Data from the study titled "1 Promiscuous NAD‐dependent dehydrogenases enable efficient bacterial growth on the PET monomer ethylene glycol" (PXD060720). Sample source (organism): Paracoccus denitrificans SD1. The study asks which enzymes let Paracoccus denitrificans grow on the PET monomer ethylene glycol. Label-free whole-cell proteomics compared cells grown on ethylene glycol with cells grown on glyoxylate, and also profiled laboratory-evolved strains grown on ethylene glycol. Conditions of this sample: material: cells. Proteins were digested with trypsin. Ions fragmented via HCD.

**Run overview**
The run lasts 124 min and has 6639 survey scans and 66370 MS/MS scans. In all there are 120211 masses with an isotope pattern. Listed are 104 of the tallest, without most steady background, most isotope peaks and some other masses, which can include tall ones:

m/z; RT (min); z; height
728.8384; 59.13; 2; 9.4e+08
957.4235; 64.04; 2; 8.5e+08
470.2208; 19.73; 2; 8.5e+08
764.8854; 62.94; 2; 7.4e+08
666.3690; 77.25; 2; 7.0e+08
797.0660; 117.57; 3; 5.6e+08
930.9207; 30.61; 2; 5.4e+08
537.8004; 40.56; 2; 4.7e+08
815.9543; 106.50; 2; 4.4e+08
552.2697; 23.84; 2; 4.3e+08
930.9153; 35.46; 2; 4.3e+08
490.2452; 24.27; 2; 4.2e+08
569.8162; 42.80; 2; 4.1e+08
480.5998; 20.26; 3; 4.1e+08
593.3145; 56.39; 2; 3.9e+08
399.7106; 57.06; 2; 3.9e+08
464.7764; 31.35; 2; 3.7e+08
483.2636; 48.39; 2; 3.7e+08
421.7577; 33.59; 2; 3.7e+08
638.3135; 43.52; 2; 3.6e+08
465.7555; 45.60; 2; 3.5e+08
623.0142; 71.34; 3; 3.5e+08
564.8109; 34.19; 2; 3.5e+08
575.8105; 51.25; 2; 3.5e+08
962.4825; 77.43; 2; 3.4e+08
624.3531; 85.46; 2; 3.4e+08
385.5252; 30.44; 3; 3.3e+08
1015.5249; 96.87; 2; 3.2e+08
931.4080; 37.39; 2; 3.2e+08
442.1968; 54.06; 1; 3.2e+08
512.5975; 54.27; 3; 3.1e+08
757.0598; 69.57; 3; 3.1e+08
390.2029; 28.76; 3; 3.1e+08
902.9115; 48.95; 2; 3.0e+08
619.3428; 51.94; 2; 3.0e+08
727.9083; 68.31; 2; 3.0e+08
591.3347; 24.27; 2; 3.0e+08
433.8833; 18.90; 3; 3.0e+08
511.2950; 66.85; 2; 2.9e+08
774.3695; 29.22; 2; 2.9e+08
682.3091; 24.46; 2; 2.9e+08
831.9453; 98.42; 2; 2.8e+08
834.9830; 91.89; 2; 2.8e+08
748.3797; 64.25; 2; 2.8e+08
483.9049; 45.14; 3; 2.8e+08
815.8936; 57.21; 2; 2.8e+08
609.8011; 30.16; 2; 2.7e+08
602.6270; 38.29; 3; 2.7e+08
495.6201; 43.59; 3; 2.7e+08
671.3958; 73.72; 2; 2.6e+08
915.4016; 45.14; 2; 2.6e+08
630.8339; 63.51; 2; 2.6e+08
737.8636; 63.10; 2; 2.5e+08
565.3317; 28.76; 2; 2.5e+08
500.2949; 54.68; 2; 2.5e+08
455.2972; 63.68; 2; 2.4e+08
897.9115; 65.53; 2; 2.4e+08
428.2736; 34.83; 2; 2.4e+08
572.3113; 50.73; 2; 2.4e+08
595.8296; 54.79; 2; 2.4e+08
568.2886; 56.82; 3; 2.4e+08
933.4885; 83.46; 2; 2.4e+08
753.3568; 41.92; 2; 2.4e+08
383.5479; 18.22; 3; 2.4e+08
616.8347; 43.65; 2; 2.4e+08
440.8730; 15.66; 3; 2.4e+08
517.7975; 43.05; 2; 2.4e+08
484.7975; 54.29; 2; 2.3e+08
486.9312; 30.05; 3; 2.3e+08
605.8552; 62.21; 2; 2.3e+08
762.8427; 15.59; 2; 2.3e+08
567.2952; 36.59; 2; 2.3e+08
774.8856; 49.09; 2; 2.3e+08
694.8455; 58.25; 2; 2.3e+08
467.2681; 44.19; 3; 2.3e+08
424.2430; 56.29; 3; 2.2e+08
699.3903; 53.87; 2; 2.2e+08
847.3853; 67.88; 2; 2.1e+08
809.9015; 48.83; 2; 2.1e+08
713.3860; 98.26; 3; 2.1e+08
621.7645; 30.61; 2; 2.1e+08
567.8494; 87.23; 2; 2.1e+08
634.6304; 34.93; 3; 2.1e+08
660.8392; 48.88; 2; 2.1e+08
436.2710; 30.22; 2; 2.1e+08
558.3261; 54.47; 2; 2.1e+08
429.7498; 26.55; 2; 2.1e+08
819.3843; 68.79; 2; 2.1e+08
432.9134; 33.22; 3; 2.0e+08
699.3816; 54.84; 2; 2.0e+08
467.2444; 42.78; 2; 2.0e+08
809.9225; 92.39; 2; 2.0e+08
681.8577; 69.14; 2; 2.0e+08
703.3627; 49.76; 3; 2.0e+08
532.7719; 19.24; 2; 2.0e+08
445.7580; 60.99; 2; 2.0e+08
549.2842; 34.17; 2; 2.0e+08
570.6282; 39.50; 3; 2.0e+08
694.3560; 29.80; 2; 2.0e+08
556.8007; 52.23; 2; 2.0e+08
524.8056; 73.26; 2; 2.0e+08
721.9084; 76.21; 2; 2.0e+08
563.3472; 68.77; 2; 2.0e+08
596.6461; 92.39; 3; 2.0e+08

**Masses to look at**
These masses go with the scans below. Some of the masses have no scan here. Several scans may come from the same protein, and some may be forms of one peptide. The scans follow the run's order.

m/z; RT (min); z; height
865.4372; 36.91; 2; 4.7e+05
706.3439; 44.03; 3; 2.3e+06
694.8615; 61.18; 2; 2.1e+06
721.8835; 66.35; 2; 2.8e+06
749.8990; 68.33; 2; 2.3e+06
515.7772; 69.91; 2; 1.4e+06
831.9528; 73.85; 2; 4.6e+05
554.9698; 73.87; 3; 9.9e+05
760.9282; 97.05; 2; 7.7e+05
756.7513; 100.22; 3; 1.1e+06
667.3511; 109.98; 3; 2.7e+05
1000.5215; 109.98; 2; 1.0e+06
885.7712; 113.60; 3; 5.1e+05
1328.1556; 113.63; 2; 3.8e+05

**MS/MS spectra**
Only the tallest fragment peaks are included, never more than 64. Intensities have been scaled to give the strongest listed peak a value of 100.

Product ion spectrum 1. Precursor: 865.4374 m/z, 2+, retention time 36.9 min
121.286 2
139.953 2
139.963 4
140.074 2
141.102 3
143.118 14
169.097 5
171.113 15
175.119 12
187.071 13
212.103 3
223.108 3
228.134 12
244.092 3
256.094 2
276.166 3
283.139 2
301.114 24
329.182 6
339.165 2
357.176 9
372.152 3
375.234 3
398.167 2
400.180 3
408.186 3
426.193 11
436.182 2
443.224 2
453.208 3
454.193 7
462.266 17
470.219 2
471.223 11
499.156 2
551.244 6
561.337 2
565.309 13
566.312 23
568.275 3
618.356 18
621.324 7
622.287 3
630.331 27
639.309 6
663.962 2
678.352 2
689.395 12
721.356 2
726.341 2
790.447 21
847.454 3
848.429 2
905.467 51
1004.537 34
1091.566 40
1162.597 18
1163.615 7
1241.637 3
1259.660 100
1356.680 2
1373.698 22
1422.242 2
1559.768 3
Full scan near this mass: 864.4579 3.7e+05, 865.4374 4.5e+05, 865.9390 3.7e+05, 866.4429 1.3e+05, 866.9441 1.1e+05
Fragment ions:
ion	m/z
PA-CO internal	141.102
a_2	143.118
PA internal	169.097
b_2	171.113
y_1	175.119
GE internal	187.071
NP internal	212.103
b_3	228.134
EN internal	244.092
y_2	276.166
NPA internal	283.139
GEN internal	301.114
a_4	329.182
b_4-H2O	339.165
b_4	357.176
y_3	375.234
GENP internal	398.167
VGEN internal	400.180
a_5	443.224
b_5-H2O	453.208
b_5-NH3	454.193
y_4	462.266
b_5	471.223
b_6-NH3	551.244
y_5	561.337
b_6	568.275
y_6	618.356
y_13-H2O 2+	621.324
b_7-NH3	622.287
y_13 2+	630.331
b_7	639.309
y_14-H2O 2+	678.352
y_7	689.395
b_8	726.341
y_8	790.447
y_9	905.467
y_10	1004.537
y_11	1091.566
y_12	1162.597
y_13-H2O	1241.637
y_13	1259.660
y_14-NH3	1356.680
y_14	1373.698
y_16	1559.768
Assignment: AVGENPASVDTAGVSVTR (prob. 99%)
Protein: Nucleoside ABC transporter membrane protein (Pden_0525, A1AZE3)

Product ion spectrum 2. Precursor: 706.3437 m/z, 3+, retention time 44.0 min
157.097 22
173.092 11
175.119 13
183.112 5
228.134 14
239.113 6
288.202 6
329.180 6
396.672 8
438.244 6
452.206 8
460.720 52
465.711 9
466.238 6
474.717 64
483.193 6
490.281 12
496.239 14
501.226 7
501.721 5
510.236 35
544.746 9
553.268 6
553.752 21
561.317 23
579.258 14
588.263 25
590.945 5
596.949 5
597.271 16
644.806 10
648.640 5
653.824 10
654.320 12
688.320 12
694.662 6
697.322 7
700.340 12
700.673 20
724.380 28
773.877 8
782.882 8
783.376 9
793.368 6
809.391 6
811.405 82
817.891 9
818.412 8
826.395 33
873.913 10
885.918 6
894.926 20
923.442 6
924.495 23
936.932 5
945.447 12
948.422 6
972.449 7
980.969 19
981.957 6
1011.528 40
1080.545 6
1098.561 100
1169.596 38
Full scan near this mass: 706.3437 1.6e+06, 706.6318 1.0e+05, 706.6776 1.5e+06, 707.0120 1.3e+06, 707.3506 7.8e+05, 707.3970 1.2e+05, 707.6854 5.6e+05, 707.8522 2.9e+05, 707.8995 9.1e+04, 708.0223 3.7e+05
Fragment ions: none made
Assignment: unknown

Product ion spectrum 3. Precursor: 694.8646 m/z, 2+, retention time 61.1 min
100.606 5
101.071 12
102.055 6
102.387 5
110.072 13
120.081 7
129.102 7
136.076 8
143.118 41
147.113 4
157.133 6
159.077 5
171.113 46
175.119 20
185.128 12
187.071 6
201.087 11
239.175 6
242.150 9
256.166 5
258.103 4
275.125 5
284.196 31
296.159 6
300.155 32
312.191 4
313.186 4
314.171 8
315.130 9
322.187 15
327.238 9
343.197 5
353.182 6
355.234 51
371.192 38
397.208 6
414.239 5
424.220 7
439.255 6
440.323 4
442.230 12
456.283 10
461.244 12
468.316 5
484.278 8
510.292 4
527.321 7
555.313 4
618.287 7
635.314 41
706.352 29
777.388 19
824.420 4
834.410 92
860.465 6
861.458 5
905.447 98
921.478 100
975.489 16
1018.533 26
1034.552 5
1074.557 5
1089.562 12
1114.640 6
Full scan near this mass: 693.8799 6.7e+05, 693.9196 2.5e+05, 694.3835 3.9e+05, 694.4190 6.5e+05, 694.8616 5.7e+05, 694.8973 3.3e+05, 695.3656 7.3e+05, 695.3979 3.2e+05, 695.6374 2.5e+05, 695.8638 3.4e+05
Fragment ions:
ion	m/z
Imm-E	102.055
Imm-F	120.081
a_2	143.118
AL-CO internal	157.133
b_2	171.113
y_1	175.119
AL internal	185.128
EA internal	201.087
LAG internal	242.150
ALA internal	256.166
IEA-H2O internal	296.159
b_3	300.155
ALAG internal	313.186
IEA internal	314.171
y_2	322.187
a_4	343.197
b_4-H2O	353.182
b_4	371.192
a_5	456.283
b_5	484.278
a_6	527.321
b_6	555.313
y_5-NH3	618.287
y_5	635.314
y_6	706.352
y_7	777.388
y_8	834.410
y_9	905.447
y_10	1018.533
y_11	1089.562
Assignment: GIEALAGAAPSEFR (prob. 99%)
Protein: Squalene/phytoene synthase (Pden_4061, A1B9D3)
Further peaks fit a co-eluting peptide: AVLAIPGPSPVPDR, charge 2, m/z 694.90; its peaks: b_3 284.196, b_4 355.234, b_5 468.316, y_8 824.420, y_9 921.478

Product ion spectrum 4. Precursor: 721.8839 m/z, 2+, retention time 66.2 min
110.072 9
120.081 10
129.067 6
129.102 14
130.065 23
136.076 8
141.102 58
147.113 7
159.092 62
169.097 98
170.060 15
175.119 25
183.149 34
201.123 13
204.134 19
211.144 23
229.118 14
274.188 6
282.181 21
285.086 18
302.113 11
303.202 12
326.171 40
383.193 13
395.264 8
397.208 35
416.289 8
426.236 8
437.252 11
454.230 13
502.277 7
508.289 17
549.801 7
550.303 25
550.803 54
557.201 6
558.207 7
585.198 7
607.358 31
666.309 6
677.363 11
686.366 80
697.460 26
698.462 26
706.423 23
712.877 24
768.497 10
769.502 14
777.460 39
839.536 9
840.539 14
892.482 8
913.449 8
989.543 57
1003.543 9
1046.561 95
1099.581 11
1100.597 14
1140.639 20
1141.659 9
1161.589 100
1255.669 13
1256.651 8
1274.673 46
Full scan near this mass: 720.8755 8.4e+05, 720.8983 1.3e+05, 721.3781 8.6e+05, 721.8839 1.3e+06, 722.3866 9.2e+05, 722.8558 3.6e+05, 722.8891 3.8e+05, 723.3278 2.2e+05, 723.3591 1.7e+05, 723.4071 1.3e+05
Fragment ions:
ion	m/z
Imm-Y	136.076
a_2	141.102
b_2	169.097
y_1	175.119
PL-CO internal	183.149
LD-CO internal	201.123
PL internal	211.144
LD internal	229.118
y_2	274.188
b_3	282.181
PLD internal	326.171
PLDG internal	383.193
b_4	397.208
a_5	426.236
y_3	437.252
b_5	454.230
y_4	508.289
y_5	607.358
b_7	666.309
y_13-H2O 2+	677.363
y_13 2+	686.366
y_6	706.423
prec-H2O 2+	712.877
y_7	777.460
y_8	892.482
y_9	989.543
y_10	1046.561
y_11	1161.589
y_12	1274.673
Assignment: APLDGPDAVVAYVR (prob. 99%)
Protein: Squalene/phytoene synthase (Pden_4061, A1B9D3)

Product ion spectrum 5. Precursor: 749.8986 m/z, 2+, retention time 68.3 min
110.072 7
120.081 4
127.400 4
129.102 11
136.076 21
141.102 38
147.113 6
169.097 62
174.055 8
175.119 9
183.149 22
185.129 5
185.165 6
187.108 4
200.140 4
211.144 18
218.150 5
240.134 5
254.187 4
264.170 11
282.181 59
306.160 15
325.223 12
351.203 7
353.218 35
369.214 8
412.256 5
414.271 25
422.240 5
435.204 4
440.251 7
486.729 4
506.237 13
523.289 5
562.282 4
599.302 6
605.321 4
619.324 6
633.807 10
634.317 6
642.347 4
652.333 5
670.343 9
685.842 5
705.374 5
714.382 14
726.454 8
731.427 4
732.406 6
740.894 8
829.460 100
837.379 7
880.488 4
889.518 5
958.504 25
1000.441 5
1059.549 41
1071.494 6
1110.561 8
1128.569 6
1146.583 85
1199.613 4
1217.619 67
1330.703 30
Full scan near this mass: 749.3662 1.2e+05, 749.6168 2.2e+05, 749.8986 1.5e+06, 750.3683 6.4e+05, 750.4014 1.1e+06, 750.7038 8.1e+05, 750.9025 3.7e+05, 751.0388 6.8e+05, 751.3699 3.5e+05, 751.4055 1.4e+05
Fragment ions:
ion	m/z
a_2	141.102
b_2	169.097
y_1	175.119
PL-CO internal	183.149
LA internal	185.129
PL internal	211.144
a_3	254.187
b_3-H2O	264.170
b_3	282.181
y_2	306.160
a_4	325.223
b_4	353.218
PLAS internal	369.214
a_5	412.256
b_5-H2O	422.240
y_3	435.204
b_5	440.251
y_4	506.237
b_6-H2O	523.289
PLASTE internal	599.302
y_5	619.324
a_7	642.347
b_7-H2O	652.333
b_7	670.343
y_13-H2O 2+	705.374
y_13 2+	714.382
y_6	732.406
prec-H2O 2+	740.894
y_7	829.460
y_8	958.504
y_9	1059.549
y_10-H2O	1128.569
y_10	1146.583
y_11-H2O	1199.613
y_11	1217.619
y_12	1330.703
Assignment: APLASTEPLIAEMR (prob. 99%)
Protein: Squalene/phytoene synthase (Pden_4061, A1B9D3)

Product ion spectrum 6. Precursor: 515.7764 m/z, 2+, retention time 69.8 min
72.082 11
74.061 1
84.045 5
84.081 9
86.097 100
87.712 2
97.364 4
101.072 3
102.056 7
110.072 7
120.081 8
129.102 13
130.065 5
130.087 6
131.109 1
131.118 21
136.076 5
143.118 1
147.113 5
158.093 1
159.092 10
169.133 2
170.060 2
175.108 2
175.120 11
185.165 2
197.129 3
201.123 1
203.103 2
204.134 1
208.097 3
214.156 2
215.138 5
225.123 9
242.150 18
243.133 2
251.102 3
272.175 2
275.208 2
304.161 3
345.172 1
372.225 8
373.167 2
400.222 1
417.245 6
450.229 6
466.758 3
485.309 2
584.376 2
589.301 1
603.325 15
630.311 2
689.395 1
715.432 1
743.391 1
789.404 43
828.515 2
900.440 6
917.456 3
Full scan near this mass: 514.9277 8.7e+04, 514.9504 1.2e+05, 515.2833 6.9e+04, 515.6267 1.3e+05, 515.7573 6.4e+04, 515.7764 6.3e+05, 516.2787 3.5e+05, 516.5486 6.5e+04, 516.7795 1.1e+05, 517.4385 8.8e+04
Fragment ions:
ion	m/z
Imm-E-H2O	84.045
Imm-L/I	86.097
Imm-Q	101.072
Imm-E	102.056
y_1-NH3	158.093
Imm-W	159.092
y_1	175.120
a_2	214.156
IE-CO internal	215.138
b_2-NH3	225.123
b_2	242.150
IE internal	243.133
y_2	304.161
WW-CO internal	345.172
WW internal	373.167
y_3-NH3	400.222
y_3	417.245
y_6-H2O 2+	450.229
y_4	603.325
y_5	789.404
y_6-NH3	900.440
y_6	917.456
Assignment: LQWWIER (prob. 99%)
Protein: Squalene/phytoene synthase (Pden_4061, A1B9D3)

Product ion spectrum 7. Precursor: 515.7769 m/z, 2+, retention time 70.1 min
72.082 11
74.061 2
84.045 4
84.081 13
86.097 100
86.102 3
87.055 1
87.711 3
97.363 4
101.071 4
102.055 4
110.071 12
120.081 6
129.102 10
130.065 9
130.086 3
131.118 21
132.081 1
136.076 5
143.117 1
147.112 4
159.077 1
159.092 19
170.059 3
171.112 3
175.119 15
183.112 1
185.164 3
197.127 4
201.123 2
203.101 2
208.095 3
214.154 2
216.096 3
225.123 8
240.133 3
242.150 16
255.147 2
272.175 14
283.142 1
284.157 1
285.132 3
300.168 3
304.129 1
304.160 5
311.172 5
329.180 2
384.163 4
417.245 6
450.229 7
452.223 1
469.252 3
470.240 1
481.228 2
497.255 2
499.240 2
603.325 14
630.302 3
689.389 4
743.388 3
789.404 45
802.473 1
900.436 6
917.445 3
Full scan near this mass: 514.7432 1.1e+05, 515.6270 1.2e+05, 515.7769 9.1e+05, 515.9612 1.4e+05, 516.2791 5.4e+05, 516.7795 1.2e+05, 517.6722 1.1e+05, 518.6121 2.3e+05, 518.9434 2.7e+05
Same precursor as scan 6 and at about the same time. The peaks in common include scan 6's b_2, y_1, y_2, y_3, y_4 and y_5.
Fragment ions:
ion	m/z
Imm-E-H2O	84.045
Imm-L/I	86.097
Imm-Q	101.071
Imm-E	102.055
Imm-W	159.092
y_1	175.119
a_2	214.154
b_2-NH3	225.123
b_2	242.150
y_2	304.160
y_3	417.245
y_6-H2O 2+	450.229
y_4	603.325
y_5	789.404
y_6-NH3	900.436
Assignment: LQWWIER (prob. 99%)
Protein: Squalene/phytoene synthase (Pden_4061, A1B9D3)

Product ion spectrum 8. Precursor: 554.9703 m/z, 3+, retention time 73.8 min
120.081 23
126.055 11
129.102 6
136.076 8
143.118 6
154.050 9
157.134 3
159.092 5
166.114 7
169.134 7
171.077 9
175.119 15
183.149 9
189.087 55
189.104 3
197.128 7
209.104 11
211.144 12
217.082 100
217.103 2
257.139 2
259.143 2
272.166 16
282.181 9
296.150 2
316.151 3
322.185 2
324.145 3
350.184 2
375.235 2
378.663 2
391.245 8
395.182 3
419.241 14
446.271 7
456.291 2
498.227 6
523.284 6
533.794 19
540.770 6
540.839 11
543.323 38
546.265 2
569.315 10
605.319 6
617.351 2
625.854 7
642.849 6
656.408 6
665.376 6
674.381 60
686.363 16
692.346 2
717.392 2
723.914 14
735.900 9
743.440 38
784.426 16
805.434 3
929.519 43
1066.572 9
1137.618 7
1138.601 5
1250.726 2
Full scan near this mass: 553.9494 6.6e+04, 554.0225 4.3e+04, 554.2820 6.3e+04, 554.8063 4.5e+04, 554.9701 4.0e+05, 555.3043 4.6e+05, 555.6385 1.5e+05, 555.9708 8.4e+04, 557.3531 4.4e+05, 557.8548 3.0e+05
Fragment ions:
ion	m/z
Imm-W	159.092
VP-CO internal	169.134
y_1	175.119
PL-CO internal	183.149
a_2	189.087
VP internal	197.128
AH internal	209.104
PL internal	211.144
b_2	217.082
y_2-NH3	259.143
y_5 2+	272.166
PLA internal	282.181
HW-CO internal	296.150
b_3	316.151
LAH internal	322.185
HW internal	324.145
y_3	375.235
AHW internal	395.182
PLAH internal	419.241
y_4	446.271
y_9 2+	533.794
y_5	543.323
y_10 2+	569.315
PLAHW internal	605.319
y_11 2+	625.854
y_6	656.408
y_12-H2O 2+	665.376
y_12 2+	674.381
PLAHWS internal	692.346
y_13 2+	723.914
y_7	743.440
y_8	929.519
y_9	1066.572
y_10	1137.618
Assignment: SEVPLAHWSLPAVTR (prob. 99%)
Protein: Uncharacterized protein (Pden_2217, A1B465)

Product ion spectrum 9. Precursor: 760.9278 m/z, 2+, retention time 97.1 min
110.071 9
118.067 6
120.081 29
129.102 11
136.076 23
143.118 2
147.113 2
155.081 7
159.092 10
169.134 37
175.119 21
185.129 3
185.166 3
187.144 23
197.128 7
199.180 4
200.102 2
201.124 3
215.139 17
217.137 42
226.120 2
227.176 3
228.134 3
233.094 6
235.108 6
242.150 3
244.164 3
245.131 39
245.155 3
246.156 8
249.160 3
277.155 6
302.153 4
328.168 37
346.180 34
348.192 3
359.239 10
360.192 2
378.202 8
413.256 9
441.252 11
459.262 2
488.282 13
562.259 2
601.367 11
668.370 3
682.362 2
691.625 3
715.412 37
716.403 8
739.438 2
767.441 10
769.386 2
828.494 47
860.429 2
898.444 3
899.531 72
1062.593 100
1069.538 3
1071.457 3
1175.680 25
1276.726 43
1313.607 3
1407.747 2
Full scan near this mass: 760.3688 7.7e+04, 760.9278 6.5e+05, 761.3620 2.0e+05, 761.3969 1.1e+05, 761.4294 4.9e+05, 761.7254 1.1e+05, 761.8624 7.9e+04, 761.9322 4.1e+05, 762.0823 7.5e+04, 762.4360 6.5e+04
Fragment ions:
ion	m/z
Imm-Y	136.076
y_1	175.119
AL internal	185.129
TL-CO internal	187.144
TL-H2O internal	197.128
TL internal	215.139
a_2	217.137
LN internal	228.134
MT internal	233.094
YA internal	235.108
b_2	245.131
y_2	246.156
LY-CO internal	249.160
LY internal	277.155
b_3-H2O	328.168
b_3	346.180
LYA internal	348.192
y_3	359.239
TLY-H2O internal	360.192
TLY internal	378.202
b_4-H2O	441.252
b_4	459.262
y_4	488.282
y_5	601.367
y_6	715.412
y_7	828.494
y_8	899.531
y_9	1062.593
y_10	1175.680
y_11	1276.726
Assignment: LMTLYALNLELAR (prob. 99%)
Protein: Squalene/phytoene synthase (Pden_4061, A1B9D3)

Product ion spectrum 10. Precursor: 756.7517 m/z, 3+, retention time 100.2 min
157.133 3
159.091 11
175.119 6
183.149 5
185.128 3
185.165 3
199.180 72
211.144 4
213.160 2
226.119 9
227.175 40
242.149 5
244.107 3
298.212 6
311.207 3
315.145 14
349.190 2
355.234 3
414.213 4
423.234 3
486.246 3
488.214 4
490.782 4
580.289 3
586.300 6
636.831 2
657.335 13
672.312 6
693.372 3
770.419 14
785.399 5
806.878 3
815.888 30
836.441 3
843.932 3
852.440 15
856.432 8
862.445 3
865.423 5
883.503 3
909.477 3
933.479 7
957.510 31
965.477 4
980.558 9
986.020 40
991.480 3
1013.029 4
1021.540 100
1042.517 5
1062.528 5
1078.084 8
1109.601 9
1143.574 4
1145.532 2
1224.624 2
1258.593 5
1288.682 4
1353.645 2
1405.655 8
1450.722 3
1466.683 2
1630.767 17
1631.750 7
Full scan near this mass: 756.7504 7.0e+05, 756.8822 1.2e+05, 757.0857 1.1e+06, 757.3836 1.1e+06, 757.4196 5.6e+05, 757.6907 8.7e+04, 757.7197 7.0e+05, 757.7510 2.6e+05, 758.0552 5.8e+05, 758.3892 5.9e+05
Fragment ions:
ion	m/z
LA-CO internal	157.133
y_1	175.119
PL-CO internal	183.149
LA internal	185.128
a_2	199.180
PL internal	211.144
AGP internal	226.119
b_2	227.175
LAG internal	242.149
b_3	298.212
b_4	355.234
y_3	423.234
y_8 2+	490.782
y_4	586.300
y_5	657.335
b_13 2+	693.372
y_6	770.419
y_14-NH3 2+	843.932
y_14 2+	852.440
y_7	883.503
y_16 2+	957.510
y_8	980.558
y_17 2+	986.020
y_18-NH3 2+	1013.029
y_18 2+	1021.540
y_19 2+	1078.084
y_9	1109.601
y_10	1224.624
b_12	1288.682
y_12	1450.722
Assignment: LLAGPLPRPEDEPLLAYFTR (prob. 99%)
Protein: Uncharacterized protein (Pden_2217, A1B465)

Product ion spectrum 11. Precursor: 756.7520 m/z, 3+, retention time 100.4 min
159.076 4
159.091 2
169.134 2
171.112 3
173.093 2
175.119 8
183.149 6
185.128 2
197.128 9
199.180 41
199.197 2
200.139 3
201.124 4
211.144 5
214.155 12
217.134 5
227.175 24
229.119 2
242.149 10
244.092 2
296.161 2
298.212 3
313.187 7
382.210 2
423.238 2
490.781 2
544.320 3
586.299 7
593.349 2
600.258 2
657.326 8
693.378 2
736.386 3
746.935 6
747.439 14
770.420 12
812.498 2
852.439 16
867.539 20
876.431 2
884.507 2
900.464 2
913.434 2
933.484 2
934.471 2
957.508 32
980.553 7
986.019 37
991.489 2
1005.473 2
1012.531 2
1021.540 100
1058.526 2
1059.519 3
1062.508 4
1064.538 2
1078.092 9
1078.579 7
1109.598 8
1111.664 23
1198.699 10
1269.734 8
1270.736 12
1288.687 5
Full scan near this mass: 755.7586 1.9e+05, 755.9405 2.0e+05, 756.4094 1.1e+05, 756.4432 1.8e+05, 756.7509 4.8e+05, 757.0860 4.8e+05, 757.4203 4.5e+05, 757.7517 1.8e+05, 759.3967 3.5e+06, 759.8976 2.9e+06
The same precursor as scan 10 and at about the same time. Shared peaks include scan 10's y_6, y_8, y_8 2+, y_9, y_14 2+, y_16 2+, y_17 2+ and y_18 2+.
Fragment ions:
ion	m/z
y_1	175.119
PL-CO internal	183.149
LA internal	185.128
a_2	199.180
PL internal	211.144
b_2	227.175
LAG internal	242.149
b_3	298.212
y_3	423.238
y_8 2+	490.781
y_4	586.299
b_13 2+	693.378
y_6	770.420
y_14 2+	852.439
y_15-NH3 2+	900.464
y_16 2+	957.508
y_8	980.553
y_17 2+	986.019
y_18-H2O 2+	1012.531
y_18 2+	1021.540
y_9	1109.598
b_12	1288.687
Assignment: LLAGPLPRPEDEPLLAYFTR (prob. 99%)
Protein: Uncharacterized protein (Pden_2217, A1B465)

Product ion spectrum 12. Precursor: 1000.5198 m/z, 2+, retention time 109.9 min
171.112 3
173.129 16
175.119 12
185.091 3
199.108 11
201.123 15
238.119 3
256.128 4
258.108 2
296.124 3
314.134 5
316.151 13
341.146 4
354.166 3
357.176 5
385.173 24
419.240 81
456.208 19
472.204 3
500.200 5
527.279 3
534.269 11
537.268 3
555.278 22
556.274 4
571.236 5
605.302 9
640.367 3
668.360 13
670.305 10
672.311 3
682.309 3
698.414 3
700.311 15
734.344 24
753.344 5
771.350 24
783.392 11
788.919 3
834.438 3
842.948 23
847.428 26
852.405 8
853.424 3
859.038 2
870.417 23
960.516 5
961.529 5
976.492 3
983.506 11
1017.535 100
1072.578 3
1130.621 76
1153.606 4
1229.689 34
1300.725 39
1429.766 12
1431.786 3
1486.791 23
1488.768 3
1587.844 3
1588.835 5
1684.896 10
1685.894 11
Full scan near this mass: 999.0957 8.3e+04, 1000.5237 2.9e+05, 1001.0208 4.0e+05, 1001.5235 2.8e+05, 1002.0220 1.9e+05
Fragment ions:
ion	m/z
AV internal	171.112
a_2	173.129
y_1	175.119
PT internal	199.108
b_2	201.123
PTG-H2O internal	238.119
PTG internal	256.128
GEA internal	258.108
DPT-H2O internal	296.124
DPT internal	314.134
b_3	316.151
GEAV internal	357.176
PTGE internal	385.173
y_3	419.240
PTGEA internal	456.208
y_4	534.269
PTGEAV internal	555.278
y_5	605.302
b_7-H2O	682.309
b_7	700.311
y_6	734.344
b_8-H2O	753.344
b_8	771.350
y_16-NH3 2+	834.438
y_16 2+	842.948
y_7	847.428
b_9-H2O	852.405
b_9	870.417
y_8	960.516
b_10	983.506
y_9	1017.535
y_10	1130.621
b_12	1153.606
y_11	1229.689
y_12	1300.725
y_13	1429.766
y_14	1486.791
y_15	1587.844
y_15 M+1	1588.835
y_16	1684.896
y_16 M+1	1685.894
Assignment: SLDPTGEAVLGLIEADPFR (prob. 99%)
Protein: Uncharacterized protein (Pden_2217, A1B465)

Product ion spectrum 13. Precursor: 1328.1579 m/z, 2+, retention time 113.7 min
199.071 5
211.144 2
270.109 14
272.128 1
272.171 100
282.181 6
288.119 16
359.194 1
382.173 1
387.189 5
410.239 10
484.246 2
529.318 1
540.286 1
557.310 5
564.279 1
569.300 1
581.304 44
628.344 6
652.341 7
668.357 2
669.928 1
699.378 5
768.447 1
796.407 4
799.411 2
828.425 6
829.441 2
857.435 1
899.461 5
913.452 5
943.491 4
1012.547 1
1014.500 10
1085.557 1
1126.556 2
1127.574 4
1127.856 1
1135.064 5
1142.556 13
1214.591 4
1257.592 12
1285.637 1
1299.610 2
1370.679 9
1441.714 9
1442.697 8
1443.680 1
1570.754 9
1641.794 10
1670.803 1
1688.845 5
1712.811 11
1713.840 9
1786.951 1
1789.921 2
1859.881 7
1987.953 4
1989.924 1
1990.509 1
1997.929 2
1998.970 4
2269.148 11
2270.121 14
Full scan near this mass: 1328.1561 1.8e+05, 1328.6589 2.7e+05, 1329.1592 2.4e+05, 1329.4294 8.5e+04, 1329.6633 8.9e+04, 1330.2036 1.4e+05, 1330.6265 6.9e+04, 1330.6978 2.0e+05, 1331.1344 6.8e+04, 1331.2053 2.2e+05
Fragment ions:
ion	m/z
b_2-H2O	199.071
PL internal	211.144
b_3-H2O	270.109
y_2	272.171
PLA internal	282.181
b_3	288.119
a_4	359.194
b_4	387.189
PLAQ internal	410.239
b_5	484.246
PLAQF internal	557.310
y_5-NH3	564.279
y_5	581.304
PLAQFA internal	628.344
y_6	652.341
b_7	668.357
b_8	796.407
y_7	799.411
y_9	913.452
b_9	943.491
y_10	1014.500
b_11	1085.557
y_23-NH3 2+	1126.556
y_23 2+	1135.064
y_12	1142.556
b_12	1214.591
y_13	1257.592
b_13	1285.637
y_14	1370.679
y_15	1441.714
b_16	1570.754
b_17	1641.794
y_18	1712.811
y_19	1859.881
y_20	1987.953
b_24	2269.148
Assignment: DTAVPLAQFAAEALDGATGGFAPPDPR (prob. 99%)
Protein: Squalene/phytoene synthase (Pden_4061, A1B9D3)

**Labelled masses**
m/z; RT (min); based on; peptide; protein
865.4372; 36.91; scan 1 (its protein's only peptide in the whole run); AVGENPASVDTAGVSVTR; Nucleoside ABC transporter membrane protein (A1AZE3) (rests on one peptide)
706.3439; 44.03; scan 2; no label; -
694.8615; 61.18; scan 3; GIEALAGAAPSEFR; Squalene/phytoene synthase (A1B9D3)
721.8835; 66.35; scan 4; APLDGPDAVVAYVR; Squalene/phytoene synthase (A1B9D3)
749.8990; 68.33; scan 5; APLASTEPLIAEMR; Squalene/phytoene synthase (A1B9D3)
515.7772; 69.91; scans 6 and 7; LQWWIER; Squalene/phytoene synthase (A1B9D3)
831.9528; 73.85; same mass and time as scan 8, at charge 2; SEVPLAHWSLPAVTR; Uncharacterized protein (A1B465)
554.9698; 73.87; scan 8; SEVPLAHWSLPAVTR; Uncharacterized protein (A1B465)
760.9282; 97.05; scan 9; LMTLYALNLELAR; Squalene/phytoene synthase (A1B9D3)
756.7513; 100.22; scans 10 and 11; LLAGPLPRPEDEPLLAYFTR; Uncharacterized protein (A1B465)
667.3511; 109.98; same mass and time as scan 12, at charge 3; SLDPTGEAVLGLIEADPFR; Uncharacterized protein (A1B465)
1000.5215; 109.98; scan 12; SLDPTGEAVLGLIEADPFR; Uncharacterized protein (A1B465)
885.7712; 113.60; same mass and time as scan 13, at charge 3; DTAVPLAQFAAEALDGATGGFAPPDPR; Squalene/phytoene synthase (A1B9D3)
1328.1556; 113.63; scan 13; DTAVPLAQFAAEALDGATGGFAPPDPR; Squalene/phytoene synthase (A1B9D3)

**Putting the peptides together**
- Scans 3, 4, 5, 6, 7, 9 and 13: 6 peptides of Squalene/phytoene synthase (Pden_4061, A1B9D3). These scans cover residues 32-65, 108-148 and 242-255 of its 271 residues.
- Scans 8, 10, 11 and 12: 3 peptides of Uncharacterized protein (Pden_2217, A1B465). These scans cover residues 43-57, 269-288 and 299-317 of its 339 residues.